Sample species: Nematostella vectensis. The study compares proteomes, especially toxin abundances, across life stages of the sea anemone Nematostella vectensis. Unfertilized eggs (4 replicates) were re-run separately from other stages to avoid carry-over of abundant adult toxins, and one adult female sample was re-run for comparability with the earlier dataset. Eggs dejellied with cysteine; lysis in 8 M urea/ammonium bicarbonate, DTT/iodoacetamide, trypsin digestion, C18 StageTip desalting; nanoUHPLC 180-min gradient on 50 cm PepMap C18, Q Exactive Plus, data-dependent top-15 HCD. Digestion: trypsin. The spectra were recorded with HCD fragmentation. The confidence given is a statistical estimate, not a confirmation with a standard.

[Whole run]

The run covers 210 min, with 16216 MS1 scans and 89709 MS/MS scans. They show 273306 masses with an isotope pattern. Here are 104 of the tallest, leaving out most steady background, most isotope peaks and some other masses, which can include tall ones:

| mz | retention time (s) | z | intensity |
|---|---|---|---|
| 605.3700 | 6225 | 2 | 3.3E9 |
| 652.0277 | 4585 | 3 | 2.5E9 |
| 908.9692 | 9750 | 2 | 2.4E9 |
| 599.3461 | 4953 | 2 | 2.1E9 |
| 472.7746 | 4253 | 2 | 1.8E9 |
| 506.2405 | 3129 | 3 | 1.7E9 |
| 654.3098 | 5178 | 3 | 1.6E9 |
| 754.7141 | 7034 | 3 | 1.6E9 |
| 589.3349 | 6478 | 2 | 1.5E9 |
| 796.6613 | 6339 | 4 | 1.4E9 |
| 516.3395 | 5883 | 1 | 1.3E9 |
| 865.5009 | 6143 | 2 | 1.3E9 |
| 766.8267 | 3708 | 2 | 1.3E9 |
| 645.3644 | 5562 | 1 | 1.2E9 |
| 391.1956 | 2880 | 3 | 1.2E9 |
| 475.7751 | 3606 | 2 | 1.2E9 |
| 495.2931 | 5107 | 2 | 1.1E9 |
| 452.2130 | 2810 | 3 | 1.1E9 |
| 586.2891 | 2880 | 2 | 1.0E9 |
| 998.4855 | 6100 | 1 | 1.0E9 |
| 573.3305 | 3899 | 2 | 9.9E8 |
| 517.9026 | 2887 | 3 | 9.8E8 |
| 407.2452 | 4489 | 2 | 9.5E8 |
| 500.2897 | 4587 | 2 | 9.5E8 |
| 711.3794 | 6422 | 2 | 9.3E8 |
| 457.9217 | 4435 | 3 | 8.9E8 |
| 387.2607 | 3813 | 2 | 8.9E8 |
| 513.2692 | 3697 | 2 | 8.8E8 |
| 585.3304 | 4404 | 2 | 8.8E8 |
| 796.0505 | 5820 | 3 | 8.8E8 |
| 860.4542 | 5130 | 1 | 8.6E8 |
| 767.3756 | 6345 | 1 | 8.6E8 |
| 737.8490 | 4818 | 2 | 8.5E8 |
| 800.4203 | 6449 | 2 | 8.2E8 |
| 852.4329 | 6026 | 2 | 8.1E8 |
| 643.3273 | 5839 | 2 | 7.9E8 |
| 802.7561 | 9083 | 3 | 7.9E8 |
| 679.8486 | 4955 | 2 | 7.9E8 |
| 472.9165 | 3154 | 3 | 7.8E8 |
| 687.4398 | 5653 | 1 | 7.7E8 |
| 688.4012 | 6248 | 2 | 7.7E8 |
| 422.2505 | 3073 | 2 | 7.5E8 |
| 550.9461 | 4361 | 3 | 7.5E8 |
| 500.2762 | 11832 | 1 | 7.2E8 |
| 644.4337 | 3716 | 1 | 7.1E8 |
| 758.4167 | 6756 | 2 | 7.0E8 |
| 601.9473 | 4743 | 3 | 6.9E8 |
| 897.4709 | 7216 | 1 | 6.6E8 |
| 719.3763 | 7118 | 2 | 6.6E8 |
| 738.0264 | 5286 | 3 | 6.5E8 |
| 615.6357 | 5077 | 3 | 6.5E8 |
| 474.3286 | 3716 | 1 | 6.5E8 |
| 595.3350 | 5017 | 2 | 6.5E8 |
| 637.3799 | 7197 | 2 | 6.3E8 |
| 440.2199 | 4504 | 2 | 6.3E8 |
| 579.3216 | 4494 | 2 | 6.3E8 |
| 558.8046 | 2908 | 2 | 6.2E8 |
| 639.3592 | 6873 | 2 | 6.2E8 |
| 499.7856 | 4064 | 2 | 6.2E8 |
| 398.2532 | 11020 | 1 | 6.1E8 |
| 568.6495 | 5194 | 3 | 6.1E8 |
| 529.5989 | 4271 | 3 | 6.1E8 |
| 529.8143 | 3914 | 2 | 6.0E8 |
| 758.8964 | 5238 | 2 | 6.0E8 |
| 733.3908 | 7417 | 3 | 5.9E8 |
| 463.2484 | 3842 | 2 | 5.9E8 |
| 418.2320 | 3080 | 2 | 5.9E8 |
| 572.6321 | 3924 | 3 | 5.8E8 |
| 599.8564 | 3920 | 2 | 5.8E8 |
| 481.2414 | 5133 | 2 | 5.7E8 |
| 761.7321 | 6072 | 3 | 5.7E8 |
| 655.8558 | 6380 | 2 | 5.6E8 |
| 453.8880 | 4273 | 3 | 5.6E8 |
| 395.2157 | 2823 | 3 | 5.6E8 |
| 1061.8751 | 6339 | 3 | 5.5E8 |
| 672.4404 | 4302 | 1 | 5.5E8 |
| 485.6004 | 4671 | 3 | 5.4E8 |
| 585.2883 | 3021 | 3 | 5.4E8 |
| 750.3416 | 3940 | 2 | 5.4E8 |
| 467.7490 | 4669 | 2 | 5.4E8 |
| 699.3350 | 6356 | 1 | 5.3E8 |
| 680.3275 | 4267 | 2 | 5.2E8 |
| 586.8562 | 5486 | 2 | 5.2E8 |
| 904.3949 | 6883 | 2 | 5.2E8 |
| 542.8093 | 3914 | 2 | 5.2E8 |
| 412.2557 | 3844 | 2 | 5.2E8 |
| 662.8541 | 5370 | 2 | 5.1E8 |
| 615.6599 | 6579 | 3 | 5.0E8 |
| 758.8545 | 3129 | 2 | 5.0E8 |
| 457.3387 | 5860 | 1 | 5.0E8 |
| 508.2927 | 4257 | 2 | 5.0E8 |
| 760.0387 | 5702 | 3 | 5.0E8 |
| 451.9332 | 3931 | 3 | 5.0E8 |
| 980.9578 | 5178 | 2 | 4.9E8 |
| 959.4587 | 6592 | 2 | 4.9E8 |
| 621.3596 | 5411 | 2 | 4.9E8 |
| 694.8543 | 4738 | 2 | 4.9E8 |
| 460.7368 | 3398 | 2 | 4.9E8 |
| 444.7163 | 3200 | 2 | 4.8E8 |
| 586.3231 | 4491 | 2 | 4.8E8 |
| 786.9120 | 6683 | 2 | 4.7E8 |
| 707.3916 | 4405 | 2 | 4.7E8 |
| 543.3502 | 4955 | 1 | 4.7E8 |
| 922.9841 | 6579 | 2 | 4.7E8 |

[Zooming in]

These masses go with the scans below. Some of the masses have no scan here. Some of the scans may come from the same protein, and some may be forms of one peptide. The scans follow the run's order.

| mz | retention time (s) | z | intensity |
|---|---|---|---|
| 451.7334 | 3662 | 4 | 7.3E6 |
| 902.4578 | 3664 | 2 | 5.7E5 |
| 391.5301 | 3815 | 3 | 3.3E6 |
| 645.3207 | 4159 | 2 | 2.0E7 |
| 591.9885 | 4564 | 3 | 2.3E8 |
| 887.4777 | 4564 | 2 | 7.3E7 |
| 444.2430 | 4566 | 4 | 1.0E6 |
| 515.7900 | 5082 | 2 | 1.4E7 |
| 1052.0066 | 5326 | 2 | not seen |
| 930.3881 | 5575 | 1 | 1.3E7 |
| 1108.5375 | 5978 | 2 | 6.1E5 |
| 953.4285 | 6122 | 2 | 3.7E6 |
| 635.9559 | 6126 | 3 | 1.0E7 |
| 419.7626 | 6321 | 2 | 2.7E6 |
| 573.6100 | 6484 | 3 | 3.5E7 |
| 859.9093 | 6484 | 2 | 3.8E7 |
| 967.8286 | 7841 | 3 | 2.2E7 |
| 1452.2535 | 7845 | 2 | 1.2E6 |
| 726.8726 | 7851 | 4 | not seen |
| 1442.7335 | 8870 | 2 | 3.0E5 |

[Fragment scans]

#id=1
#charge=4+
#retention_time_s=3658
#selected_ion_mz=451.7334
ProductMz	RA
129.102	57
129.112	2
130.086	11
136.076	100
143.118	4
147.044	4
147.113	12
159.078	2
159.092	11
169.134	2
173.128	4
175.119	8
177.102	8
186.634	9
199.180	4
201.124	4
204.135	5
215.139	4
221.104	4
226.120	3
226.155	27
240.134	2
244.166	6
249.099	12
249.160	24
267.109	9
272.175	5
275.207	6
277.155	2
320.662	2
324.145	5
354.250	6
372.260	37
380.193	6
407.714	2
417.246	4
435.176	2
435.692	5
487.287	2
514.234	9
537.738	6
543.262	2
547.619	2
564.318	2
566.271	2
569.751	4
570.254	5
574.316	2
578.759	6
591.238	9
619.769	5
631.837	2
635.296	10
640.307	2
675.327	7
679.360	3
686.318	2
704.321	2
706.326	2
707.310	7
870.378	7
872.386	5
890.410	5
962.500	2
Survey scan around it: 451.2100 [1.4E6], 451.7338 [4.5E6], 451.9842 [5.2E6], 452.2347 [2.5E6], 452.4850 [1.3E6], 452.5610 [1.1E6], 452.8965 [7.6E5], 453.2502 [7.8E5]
Proposed peptide: YLEHWLSMEKDPKK
How sure: 0.99
Source protein: phosphoenolpyruvate carboxykinase (GTP) (NEMVEDRAFT_v1g166171, A7S417)
Peak annotations: 136.076 immonium Y | 129.102 y1-H2O | 372.260 y3 | 226.155 int PK | 249.160 a2 | 249.099 int EH-H2O | 147.113 y1 | 159.092 immonium W | 130.086 y1-NH3 | 267.109 int EH | 186.634 y3(2+) | 380.193 int LEH | 275.207 y2 | 354.250 y3-H2O | 324.145 int HW | 201.124 int LS | 173.128 int LS-CO | 547.619 y13(3+) | 487.287 y4 | 277.155 b2 | 962.500 y8 | 566.271 int LEHW

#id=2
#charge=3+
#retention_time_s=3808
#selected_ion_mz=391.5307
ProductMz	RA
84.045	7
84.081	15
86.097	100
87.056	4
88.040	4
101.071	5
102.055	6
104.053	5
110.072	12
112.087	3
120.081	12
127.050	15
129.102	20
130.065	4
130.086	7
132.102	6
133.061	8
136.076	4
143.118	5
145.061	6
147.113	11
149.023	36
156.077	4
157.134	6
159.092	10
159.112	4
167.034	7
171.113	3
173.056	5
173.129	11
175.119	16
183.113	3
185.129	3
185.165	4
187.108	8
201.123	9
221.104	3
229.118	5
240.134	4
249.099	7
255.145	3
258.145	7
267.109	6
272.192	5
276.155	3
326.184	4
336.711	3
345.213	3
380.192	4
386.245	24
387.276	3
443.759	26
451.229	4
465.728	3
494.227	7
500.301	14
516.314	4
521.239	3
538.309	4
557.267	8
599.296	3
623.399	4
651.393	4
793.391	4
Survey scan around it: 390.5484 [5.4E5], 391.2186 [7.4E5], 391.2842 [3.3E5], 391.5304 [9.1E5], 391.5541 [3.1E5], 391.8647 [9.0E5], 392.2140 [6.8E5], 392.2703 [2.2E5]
Proposed peptide: LEHWLSMEK
How sure: 0.80
Source protein: phosphoenolpyruvate carboxykinase (GTP) (NEMVEDRAFT_v1g166171, A7S417), if the peptide is right
Peak annotations: 86.097 immonium L/I | 129.102 y1-H2O | 84.081 immonium K-NH3 | 110.072 immonium H | 147.113 y1 | 159.092 immonium W | 84.045 immonium E-H2O | 130.086 y1-NH3 | 258.145 y2-H2O | 494.227 y4 | 102.055 immonium E | 104.053 immonium M | 793.391 y6 | 380.192 b3 | 521.239 y8-H2O(2+) | 276.155 y2 | 465.728 y7(2+)

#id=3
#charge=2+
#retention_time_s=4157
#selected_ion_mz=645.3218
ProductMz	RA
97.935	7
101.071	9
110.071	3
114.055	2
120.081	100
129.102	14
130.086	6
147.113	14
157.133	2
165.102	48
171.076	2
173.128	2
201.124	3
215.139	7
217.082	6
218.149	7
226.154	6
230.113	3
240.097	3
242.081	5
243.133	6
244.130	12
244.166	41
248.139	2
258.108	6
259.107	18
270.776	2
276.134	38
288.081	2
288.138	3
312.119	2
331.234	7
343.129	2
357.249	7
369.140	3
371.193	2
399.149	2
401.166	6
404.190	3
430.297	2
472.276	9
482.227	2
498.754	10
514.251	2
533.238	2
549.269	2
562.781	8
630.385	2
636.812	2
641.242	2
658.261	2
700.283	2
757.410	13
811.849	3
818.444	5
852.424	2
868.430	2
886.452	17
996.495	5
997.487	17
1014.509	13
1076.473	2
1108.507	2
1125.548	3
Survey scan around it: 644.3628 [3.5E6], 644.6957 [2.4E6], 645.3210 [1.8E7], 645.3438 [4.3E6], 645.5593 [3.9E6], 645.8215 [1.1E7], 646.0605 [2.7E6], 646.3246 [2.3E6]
Proposed peptide: FQQEIGDDLPK
How sure: 0.99
Source protein: phosphoenolpyruvate carboxykinase (GTP) (NEMVEDRAFT_v1g166171, A7S417)
Peak annotations: 120.081 immonium F | 244.166 y2 | 276.134 b2 | 259.107 b2-NH3 | 997.487 y9-NH3 | 886.452 y8 | 147.113 y1 | 129.102 y1-H2O | 757.410 y7 | 1014.509 y9 | 498.754 y9-H2O(2+) | 472.276 y4 | 101.071 immonium Q | 562.781 y10-H2O(2+) | 357.249 y3 | 215.139 int EI-CO | 258.108 int QE | 243.133 int EI | 130.086 y1-NH3 | 226.154 y2-H2O | 401.166 int IGDD | 996.495 y9-H2O | 1125.548 y10-NH3 | 404.190 b3 | 230.113 int QE-CO | 240.097 int QE-H2O | 248.139 a2 | 533.238 b4 | 371.193 int QEI | 636.812 p-NH3(2+) | 288.081 int GDD

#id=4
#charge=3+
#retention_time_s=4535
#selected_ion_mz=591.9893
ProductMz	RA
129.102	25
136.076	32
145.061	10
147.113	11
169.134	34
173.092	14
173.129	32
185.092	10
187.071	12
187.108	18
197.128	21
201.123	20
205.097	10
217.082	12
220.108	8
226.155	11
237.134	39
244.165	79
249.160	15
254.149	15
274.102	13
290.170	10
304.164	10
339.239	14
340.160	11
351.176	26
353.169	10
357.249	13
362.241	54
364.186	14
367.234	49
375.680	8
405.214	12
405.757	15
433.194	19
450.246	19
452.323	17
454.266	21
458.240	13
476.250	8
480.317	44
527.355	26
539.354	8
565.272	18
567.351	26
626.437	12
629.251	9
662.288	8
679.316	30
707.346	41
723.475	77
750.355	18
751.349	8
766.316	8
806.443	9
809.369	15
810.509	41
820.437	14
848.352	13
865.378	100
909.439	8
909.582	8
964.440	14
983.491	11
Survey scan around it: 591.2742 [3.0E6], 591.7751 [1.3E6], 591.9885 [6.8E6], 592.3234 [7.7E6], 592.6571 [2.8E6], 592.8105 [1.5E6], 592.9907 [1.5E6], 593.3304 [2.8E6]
Proposed peptide: VHNVDNADVSPVGLIPK
How sure: 0.99
Source protein: phosphoenolpyruvate carboxykinase (GTP) (NEMVEDRAFT_v1g166171, A7S417)
Peak annotations: 865.378 b8 | 244.165 y2 | 723.475 y7 | 362.241 y7(2+) | 367.234 int PVGL | 480.317 int PVGLI | 810.509 y8 | 237.134 b2 | 169.134 int PV-CO | 679.316 b6 | 527.355 y5 | 351.176 b3 | 129.102 y1-H2O | 197.128 int PV | 433.194 b8(2+) | 450.246 b4 | 750.355 b7 | 565.272 b5 | 187.108 int VS | 452.323 y4-H2O | 254.149 int PVG | 405.757 y8(2+) | 339.239 y3-H2O | 964.440 b9 | 357.249 y3 | 848.352 b8-NH3 | 187.071 int AD | 340.160 b6(2+) | 147.113 y1 | 226.155 y2-H2O | 185.092 int SP | 662.288 b6-NH3 | 375.680 b7(2+) | 909.582 y9

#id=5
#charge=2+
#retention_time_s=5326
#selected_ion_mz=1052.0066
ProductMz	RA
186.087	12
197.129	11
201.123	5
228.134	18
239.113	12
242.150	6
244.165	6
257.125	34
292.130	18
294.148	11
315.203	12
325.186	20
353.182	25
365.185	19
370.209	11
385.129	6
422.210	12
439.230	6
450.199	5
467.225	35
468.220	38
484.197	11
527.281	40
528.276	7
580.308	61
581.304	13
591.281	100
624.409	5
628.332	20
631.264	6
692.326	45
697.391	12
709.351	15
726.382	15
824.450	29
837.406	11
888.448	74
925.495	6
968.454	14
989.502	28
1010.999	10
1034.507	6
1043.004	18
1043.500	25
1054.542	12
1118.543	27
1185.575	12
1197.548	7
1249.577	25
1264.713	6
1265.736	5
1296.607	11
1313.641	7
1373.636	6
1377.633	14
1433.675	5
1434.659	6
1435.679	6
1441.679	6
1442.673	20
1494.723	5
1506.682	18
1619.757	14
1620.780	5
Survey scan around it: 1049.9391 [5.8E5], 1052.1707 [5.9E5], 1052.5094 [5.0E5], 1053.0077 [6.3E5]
Proposed peptide: QGALNLEQMETPVTPEAM(ox)K
How sure: 0.99
Source protein: phosphoenolpyruvate carboxykinase (GTP) (NEMVEDRAFT_v1g166171, A7S417)
Peak annotations: 591.281 y5 | 888.448 y8 | 580.308 b6-NH3 | 692.326 y6 | 527.281 y5-CH4SO | 467.225 b5-NH3 | 257.125 b3 | 824.450 y8-CH4SO | 989.502 y9 | 1118.543 y10 | 353.182 b4-NH3 | 1043.500 p-NH3(2+) | 1249.577 y11 | 628.332 y6-CH4SO | 365.185 y3 | 228.134 int LN | 1506.682 y13 | 1043.004 p-H2O(2+) | 709.351 b7-NH3 | 726.382 b7 | 1377.633 y12 | 968.454 b9-NH3 | 1619.757 y14 | 239.113 b3-H2O | 1185.575 y11-CH4SO | 186.087 b2 | 1054.542 y10-CH4SO | 837.406 b8-NH3 | 197.129 int PV | 294.148 y2 | 370.209 b4 | 1197.548 b11-H2O | 1313.641 y12-CH4SO | 925.495 y9-CH4SO | 242.150 int GAL | 1494.723 b14-H2O | 201.123 int VT

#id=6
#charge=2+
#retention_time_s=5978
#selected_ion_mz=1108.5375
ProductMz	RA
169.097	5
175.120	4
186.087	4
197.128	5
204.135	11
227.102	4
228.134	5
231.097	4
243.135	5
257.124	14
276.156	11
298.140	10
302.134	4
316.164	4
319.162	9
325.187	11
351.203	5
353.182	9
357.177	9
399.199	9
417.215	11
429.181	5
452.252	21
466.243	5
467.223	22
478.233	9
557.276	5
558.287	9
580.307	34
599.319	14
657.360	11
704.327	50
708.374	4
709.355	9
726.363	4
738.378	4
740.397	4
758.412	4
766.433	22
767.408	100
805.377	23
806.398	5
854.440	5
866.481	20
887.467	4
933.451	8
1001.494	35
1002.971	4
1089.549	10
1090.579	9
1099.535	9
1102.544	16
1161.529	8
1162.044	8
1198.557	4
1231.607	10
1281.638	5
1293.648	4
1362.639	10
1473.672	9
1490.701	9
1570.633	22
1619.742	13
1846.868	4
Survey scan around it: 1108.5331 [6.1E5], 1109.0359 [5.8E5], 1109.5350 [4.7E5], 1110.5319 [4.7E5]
Compared with scan 5, the neutral mass is about 113.06 Da heavier. Shared peaks include that scan's b2 and b3. Moved by the same mass: that scan's y5 to 704.327 (y6 here), y6 to 805.377 (y7 here), y8 to 1001.494 (y9 here), y9 to 1102.544 (y10 here), y10 to 1231.607 (y11 here).
Proposed peptide: QGALNLEQMETPVTPEAMKE
How sure: 0.99
Source protein: phosphoenolpyruvate carboxykinase (GTP) (NEMVEDRAFT_v1g166171, A7S417)
Peak annotations: 704.327 y6 | 1001.494 y9 | 580.307 b6-NH3 | 805.377 y7 | 467.223 b5-NH3 | 1102.544 y10 | 257.124 b3 | 1619.742 y14 | 276.156 y2 | 1231.607 y11 | 298.140 int PEA | 1362.639 y12 | 709.355 b7-NH3 | 1099.535 p-H2O(2+) | 1490.701 y13 | 478.233 y4 | 357.177 int NLE | 353.182 b4-NH3 | 1473.672 y13-NH3 | 429.181 int PEAM | 228.134 int LN | 557.276 int PEAMK | 466.243 b5-H2O | 854.440 b8 | 243.135 int LE | 197.128 int PV | 708.374 b7-H2O | 227.102 int PE | 186.087 b2 | 231.097 int ET | 1846.868 y16 | 1198.557 b11-NH3

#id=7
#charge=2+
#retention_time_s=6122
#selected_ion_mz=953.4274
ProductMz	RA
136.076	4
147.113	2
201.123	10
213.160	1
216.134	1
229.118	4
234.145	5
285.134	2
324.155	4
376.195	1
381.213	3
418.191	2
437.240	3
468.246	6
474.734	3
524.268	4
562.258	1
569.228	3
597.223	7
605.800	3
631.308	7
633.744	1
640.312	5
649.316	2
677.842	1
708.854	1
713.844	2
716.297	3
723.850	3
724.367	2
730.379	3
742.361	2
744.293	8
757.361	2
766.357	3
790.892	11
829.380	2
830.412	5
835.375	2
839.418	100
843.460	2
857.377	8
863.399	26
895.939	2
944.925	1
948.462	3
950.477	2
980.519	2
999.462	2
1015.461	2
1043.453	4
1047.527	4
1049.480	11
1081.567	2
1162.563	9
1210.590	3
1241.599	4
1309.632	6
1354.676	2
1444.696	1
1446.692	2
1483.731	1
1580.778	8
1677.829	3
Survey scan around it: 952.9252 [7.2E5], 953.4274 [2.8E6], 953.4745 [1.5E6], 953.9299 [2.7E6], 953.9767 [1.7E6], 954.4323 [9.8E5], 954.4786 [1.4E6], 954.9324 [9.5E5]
Proposed peptide: DNTEHFLWPGFGENSR
How sure: 0.99
Source protein: phosphoenolpyruvate carboxykinase (GTP) (NEMVEDRAFT_v1g166171, A7S417)
Peak annotations: 863.399 y8 | 1049.480 y9 | 1162.563 y10 | 857.377 b7 | 744.293 b6 | 597.223 b5 | 1309.632 y11 | 1043.453 b8 | 716.297 a6 | 569.228 a5 | 723.850 y12(2+) | 1446.692 y12 | 1015.461 a8 | 829.380 a7 | 562.258 y5 | 376.195 y3

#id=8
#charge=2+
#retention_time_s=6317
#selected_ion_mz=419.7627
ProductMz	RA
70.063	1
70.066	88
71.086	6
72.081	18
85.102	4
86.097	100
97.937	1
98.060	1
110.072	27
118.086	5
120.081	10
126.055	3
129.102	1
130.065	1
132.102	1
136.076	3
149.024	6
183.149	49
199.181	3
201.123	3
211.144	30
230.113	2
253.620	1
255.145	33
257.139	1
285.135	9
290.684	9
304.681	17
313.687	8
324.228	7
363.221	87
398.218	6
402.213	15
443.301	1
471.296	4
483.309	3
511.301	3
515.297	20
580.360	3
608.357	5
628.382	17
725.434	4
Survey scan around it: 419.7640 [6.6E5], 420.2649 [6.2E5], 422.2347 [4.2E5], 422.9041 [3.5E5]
Proposed peptide: LPLIFHV
How sure: 0.99
Source protein: phosphoenolpyruvate carboxykinase (GTP) (NEMVEDRAFT_v1g166171, A7S417)
Peak annotations: 86.097 immonium L/I | 70.066 immonium P | 363.221 y6(2+) | 183.149 a2 | 255.145 y2 | 211.144 b2 | 110.072 immonium H | 515.297 y4 | 72.081 immonium V | 628.382 y5 | 402.213 y3 | 120.081 immonium F | 285.135 int FH | 324.228 b3 | 398.218 int IFH | 118.086 y1 | 608.357 int PLIFH | 725.434 y6 | 471.296 int PLIF | 511.301 int LIFH | 257.139 int FH-CO

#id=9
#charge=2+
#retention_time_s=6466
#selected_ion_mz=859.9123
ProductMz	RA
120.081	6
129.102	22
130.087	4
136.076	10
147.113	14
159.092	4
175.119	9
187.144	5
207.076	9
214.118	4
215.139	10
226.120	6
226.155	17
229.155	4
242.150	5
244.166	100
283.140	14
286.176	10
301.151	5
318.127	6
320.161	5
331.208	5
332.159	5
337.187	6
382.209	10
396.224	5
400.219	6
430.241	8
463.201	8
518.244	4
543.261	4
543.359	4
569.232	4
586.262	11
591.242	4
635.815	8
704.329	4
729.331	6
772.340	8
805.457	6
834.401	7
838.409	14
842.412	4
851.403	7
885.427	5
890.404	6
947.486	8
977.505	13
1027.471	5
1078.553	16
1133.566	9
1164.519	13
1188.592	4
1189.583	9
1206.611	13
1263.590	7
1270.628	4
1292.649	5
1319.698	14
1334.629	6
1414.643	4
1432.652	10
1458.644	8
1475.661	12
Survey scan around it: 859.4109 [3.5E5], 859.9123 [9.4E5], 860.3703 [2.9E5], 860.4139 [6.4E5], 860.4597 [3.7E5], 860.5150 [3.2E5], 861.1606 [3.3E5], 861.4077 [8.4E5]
Proposed peptide: (carb)-YLEHWLSMEKDPK
How sure: 0.85
Source protein: phosphoenolpyruvate carboxykinase (GTP) (NEMVEDRAFT_v1g166171, A7S417)
Peak annotations: 244.166 y2 | 129.102 y1-H2O | 226.155 y2-H2O | 147.113 y1 | 1475.661 b11 | 586.262 b4 | 136.076 immonium Y | 1133.566 y9 | 207.076 b1 | 947.486 y8 | 1458.644 b11-NH3 | 635.815 y10(2+) | 772.340 b5 | 851.403 p-NH3(2+) | 834.401 y7 | 729.331 b11-H2O(2+) | 320.161 b2 | 885.427 b6 | 518.244 int WLSM | 1270.628 y10 | 159.092 immonium W | 130.087 y1-NH3

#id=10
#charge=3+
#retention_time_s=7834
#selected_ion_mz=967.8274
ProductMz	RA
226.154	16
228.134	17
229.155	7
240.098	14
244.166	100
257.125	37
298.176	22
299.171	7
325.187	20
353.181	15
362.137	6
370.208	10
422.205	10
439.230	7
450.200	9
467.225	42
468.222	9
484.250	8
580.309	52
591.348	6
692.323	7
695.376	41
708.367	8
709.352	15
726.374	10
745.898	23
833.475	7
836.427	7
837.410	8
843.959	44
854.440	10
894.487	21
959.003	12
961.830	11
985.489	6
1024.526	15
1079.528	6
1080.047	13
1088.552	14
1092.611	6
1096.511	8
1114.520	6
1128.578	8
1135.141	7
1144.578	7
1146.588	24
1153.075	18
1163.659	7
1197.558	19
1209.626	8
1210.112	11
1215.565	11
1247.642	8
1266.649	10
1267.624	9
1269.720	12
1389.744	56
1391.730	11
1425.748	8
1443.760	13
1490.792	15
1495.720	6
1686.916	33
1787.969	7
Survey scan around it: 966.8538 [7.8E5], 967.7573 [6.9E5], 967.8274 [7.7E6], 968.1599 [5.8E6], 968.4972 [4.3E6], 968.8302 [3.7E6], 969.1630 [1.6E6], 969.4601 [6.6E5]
Against scan 6, the neutral mass is about 685.40 Da heavier. The peaks in common include that scan's b3 and b8. Shifted by that mass: that scan's y4 to 1163.659 (y10 here), y6 to 1389.744 (y12 here), y7 to 1490.792 (y13 here), y9 to 1686.916 (y15 here), y10 to 1787.969 (y16 here).
Proposed peptide: QGALNLEQMETPVTPEAMKELFSIPK
How sure: 0.99
Source protein: phosphoenolpyruvate carboxykinase (GTP) (NEMVEDRAFT_v1g166171, A7S417)
Peak annotations: 244.166 y2 | 1389.744 y12 | 580.309 b6-NH3 | 843.959 y15(2+) | 467.225 b5-NH3 | 695.376 y12(2+) | 257.125 b3 | 1686.916 y15 | 745.898 y13(2+) | 298.176 int TPV | 894.487 y16(2+) | 1197.558 b11-H2O | 1153.075 y20(2+) | 228.134 int LN | 226.154 y2-H2O | 353.181 b4-NH3 | 1024.526 y18(2+) | 709.352 b7-NH3 | 1490.792 y13 | 240.098 b3-NH3 | 1088.552 y19(2+) | 1080.047 y19-NH3(2+) | 959.003 y17(2+) | 1215.565 b11 | 961.830 p-H2O(3+) | 1266.649 y22(2+) | 726.374 b7 | 854.440 b8 | 370.208 b4 | 1096.511 b10-H2O | 837.410 b8-NH3 | 1209.626 y21(2+) | 484.250 b5 | 708.367 b7-H2O | 1163.659 y10 | 1787.969 y16 | 833.475 y7 | 836.427 b8-H2O | 299.171 int ALN | 362.137 int MET | 591.348 y5 | 1495.720 b14-NH3 | 985.489 b9 | 1114.520 b10 | 1092.611 y9

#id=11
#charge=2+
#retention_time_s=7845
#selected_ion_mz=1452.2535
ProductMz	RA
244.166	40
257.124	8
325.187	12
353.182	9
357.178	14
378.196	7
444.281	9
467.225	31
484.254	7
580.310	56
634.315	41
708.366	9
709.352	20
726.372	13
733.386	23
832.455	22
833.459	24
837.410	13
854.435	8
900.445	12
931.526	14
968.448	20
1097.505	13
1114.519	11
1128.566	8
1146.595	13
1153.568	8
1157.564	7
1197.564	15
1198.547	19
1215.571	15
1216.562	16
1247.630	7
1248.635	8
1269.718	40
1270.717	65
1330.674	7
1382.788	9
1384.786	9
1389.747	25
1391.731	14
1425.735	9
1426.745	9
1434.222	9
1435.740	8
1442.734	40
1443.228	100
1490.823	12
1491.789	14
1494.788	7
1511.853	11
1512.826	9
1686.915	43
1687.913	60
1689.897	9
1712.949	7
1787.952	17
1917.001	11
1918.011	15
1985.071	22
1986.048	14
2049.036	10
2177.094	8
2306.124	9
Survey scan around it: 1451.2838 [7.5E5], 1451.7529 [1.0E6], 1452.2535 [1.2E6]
Proposed peptide: QGALNLEQMETPVTPEAMKELFSIPK via the M+2 peak
How sure: 0.90
Source protein: phosphoenolpyruvate carboxykinase (GTP) (NEMVEDRAFT_v1g166171, A7S417)
Peak annotations: 1443.228 p-NH3(2+) iso1 | 1687.913 y15 iso1 | 580.310 b6-NH3 | 1686.915 y15 | 244.166 y2 | 1442.734 p-NH3(2+) | 467.225 b5-NH3 | 1389.747 y12 | 709.352 b7-NH3 | 968.448 b9-NH3 | 1198.547 b11-NH3 | 1787.952 y16 | 1197.564 b11-H2O | 1215.571 b11 | 1918.011 y17 iso1 | 357.178 int NLE | 726.372 b7 | 837.410 b8-NH3 | 1097.505 b10-NH3 | 1917.001 y17 | 1114.519 b10 | 444.281 y4 | 708.366 b7-H2O | 353.182 b4-NH3 | 854.435 b8 | 257.124 b3 | 484.254 b5

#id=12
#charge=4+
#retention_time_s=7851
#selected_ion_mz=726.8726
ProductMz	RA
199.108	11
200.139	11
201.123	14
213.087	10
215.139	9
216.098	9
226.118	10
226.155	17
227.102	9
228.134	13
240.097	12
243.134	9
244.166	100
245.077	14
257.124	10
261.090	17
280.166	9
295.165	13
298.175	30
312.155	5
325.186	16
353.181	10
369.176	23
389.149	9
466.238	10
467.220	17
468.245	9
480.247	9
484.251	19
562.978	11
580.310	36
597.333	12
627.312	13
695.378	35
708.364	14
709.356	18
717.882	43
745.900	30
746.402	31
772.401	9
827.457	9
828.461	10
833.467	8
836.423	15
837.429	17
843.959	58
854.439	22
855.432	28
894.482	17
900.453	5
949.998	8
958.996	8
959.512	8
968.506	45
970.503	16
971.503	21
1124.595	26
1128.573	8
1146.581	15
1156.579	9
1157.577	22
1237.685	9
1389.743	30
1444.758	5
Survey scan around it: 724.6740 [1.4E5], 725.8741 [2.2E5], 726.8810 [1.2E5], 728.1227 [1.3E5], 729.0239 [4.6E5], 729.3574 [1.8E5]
Proposed peptide: QGALNLEQMETPVTPEAMKELFSIPK via the M+3 peak
How sure: 0.85
Source protein: phosphoenolpyruvate carboxykinase (GTP) (NEMVEDRAFT_v1g166171, A7S417)
Peak annotations: 244.166 y2 | 843.959 y15(2+) | 580.310 b6-NH3 | 695.378 y12(2+) | 746.402 y13(2+) iso1 | 745.900 y13(2+) | 1389.743 y12 | 298.175 int TPV | 854.439 b8 | 484.251 b5 | 709.356 b7-NH3 | 894.482 y16(2+) | 261.090 int ME | 837.429 b8-H2O iso1 | 226.155 y2-H2O | 467.220 b5-NH3 | 836.423 b8-H2O | 201.123 int VT | 708.364 b7-H2O | 228.134 int LN | 597.333 b6 | 240.097 b3-NH3 | 199.108 int TP | 200.139 int LN-CO | 562.978 y15(3+) | 466.238 b5-H2O | 353.181 b4-NH3 | 257.124 b3 | 280.166 int TPV-H2O | 227.102 int PE | 389.149 int EQM | 215.139 int LE-CO | 243.134 int LE | 958.996 y17(2+) | 833.467 y7 | 949.998 y17-H2O(2+)

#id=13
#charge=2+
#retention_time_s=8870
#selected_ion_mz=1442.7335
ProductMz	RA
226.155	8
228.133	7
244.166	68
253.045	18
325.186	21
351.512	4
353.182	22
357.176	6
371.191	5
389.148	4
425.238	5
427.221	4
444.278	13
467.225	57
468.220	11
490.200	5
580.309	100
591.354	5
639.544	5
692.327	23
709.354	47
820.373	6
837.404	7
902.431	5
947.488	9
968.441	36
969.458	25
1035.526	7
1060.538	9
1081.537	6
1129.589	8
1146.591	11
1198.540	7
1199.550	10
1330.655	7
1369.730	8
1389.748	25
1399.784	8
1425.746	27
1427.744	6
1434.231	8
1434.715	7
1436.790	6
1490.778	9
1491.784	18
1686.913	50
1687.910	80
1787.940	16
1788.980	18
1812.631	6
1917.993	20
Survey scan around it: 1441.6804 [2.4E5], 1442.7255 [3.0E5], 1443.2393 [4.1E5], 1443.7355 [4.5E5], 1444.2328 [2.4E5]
Relative to scan 10, this peptide measures about 17.01 Da lighter. Shared peaks include scan 10's y2, y5, y12, y13, y15 and y16. Moved by the same mass: that scan's b7 to 709.354, b11 to 1198.540.
Proposed peptide: (pyro)-QGALNLEQMETPVTPEAMKELFSIPK
How sure: 0.99
Source protein: phosphoenolpyruvate carboxykinase (GTP) (NEMVEDRAFT_v1g166171, A7S417)
Peak annotations: 580.309 b6 | 1687.910 y15 iso1 | 244.166 y2 | 467.225 b5 | 1686.913 y15 | 709.354 b7 | 968.441 b9 | 1389.748 y12 | 692.327 b7-NH3 | 353.182 b4 | 325.186 a4 | 1787.940 y16 | 444.278 y4 | 1199.550 b11 iso1 | 1490.778 y13 | 1434.231 p-NH3(2+) | 226.155 y2-H2O | 837.404 b8 | 228.133 int LN | 1198.540 b11 | 820.373 b8-NH3 | 357.176 int NLE | 371.191 int LEQ | 591.354 y5 | 490.200 int QMET | 427.221 int ETPV | 389.148 int EQM

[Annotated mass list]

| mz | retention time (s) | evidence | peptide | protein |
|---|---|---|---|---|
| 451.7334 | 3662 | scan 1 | YLEHWLSMEKDPKK | phosphoenolpyruvate carboxykinase (GTP) (A7S417) |
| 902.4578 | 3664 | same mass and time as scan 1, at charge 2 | YLEHWLSMEKDPKK | phosphoenolpyruvate carboxykinase (GTP) (A7S417) |
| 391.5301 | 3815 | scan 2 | LEHWLSMEK (uncertain) | phosphoenolpyruvate carboxykinase (GTP) (A7S417), if the peptide is right |
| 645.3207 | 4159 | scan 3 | FQQEIGDDLPK | phosphoenolpyruvate carboxykinase (GTP) (A7S417) |
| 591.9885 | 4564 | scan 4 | VHNVDNADVSPVGLIPK | phosphoenolpyruvate carboxykinase (GTP) (A7S417) |
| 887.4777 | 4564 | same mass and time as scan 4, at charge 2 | VHNVDNADVSPVGLIPK | phosphoenolpyruvate carboxykinase (GTP) (A7S417) |
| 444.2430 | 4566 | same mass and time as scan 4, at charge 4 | VHNVDNADVSPVGLIPK | phosphoenolpyruvate carboxykinase (GTP) (A7S417) |
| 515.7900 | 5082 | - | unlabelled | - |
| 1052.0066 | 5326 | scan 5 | QGALNLEQMETPVTPEAM(ox)K | phosphoenolpyruvate carboxykinase (GTP) (A7S417) |
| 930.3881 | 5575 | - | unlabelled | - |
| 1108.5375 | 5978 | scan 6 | QGALNLEQMETPVTPEAMKE | phosphoenolpyruvate carboxykinase (GTP) (A7S417) |
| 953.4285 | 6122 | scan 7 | DNTEHFLWPGFGENSR | phosphoenolpyruvate carboxykinase (GTP) (A7S417) |
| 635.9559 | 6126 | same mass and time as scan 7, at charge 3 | DNTEHFLWPGFGENSR | phosphoenolpyruvate carboxykinase (GTP) (A7S417) |
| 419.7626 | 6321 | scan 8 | LPLIFHV | phosphoenolpyruvate carboxykinase (GTP) (A7S417) |
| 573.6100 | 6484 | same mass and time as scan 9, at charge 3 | (carb)-YLEHWLSMEKDPK | phosphoenolpyruvate carboxykinase (GTP) (A7S417) |
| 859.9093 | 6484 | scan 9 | (carb)-YLEHWLSMEKDPK | phosphoenolpyruvate carboxykinase (GTP) (A7S417) |
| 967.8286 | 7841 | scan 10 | QGALNLEQMETPVTPEAMKELFSIPK | phosphoenolpyruvate carboxykinase (GTP) (A7S417) |
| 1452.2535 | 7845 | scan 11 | QGALNLEQMETPVTPEAMKELFSIPK via the M+2 peak | phosphoenolpyruvate carboxykinase (GTP) (A7S417) |
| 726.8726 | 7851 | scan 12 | QGALNLEQMETPVTPEAMKELFSIPK via the M+3 peak | phosphoenolpyruvate carboxykinase (GTP) (A7S417) |
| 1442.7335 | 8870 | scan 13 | (pyro)-QGALNLEQMETPVTPEAMKELFSIPK | phosphoenolpyruvate carboxykinase (GTP) (A7S417) |

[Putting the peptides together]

- Scans 1, 3, 4, 5, 6, 7, 8, 9, 10, 11, 12 and 13: 9 peptides of phosphoenolpyruvate carboxykinase (GTP) (NEMVEDRAFT_v1g166171, A7S417). These scans cover residues 493-506, 508-514, 520-535, 544-586 and 600-610 of its 627 residues. Scan 2 may belong here too.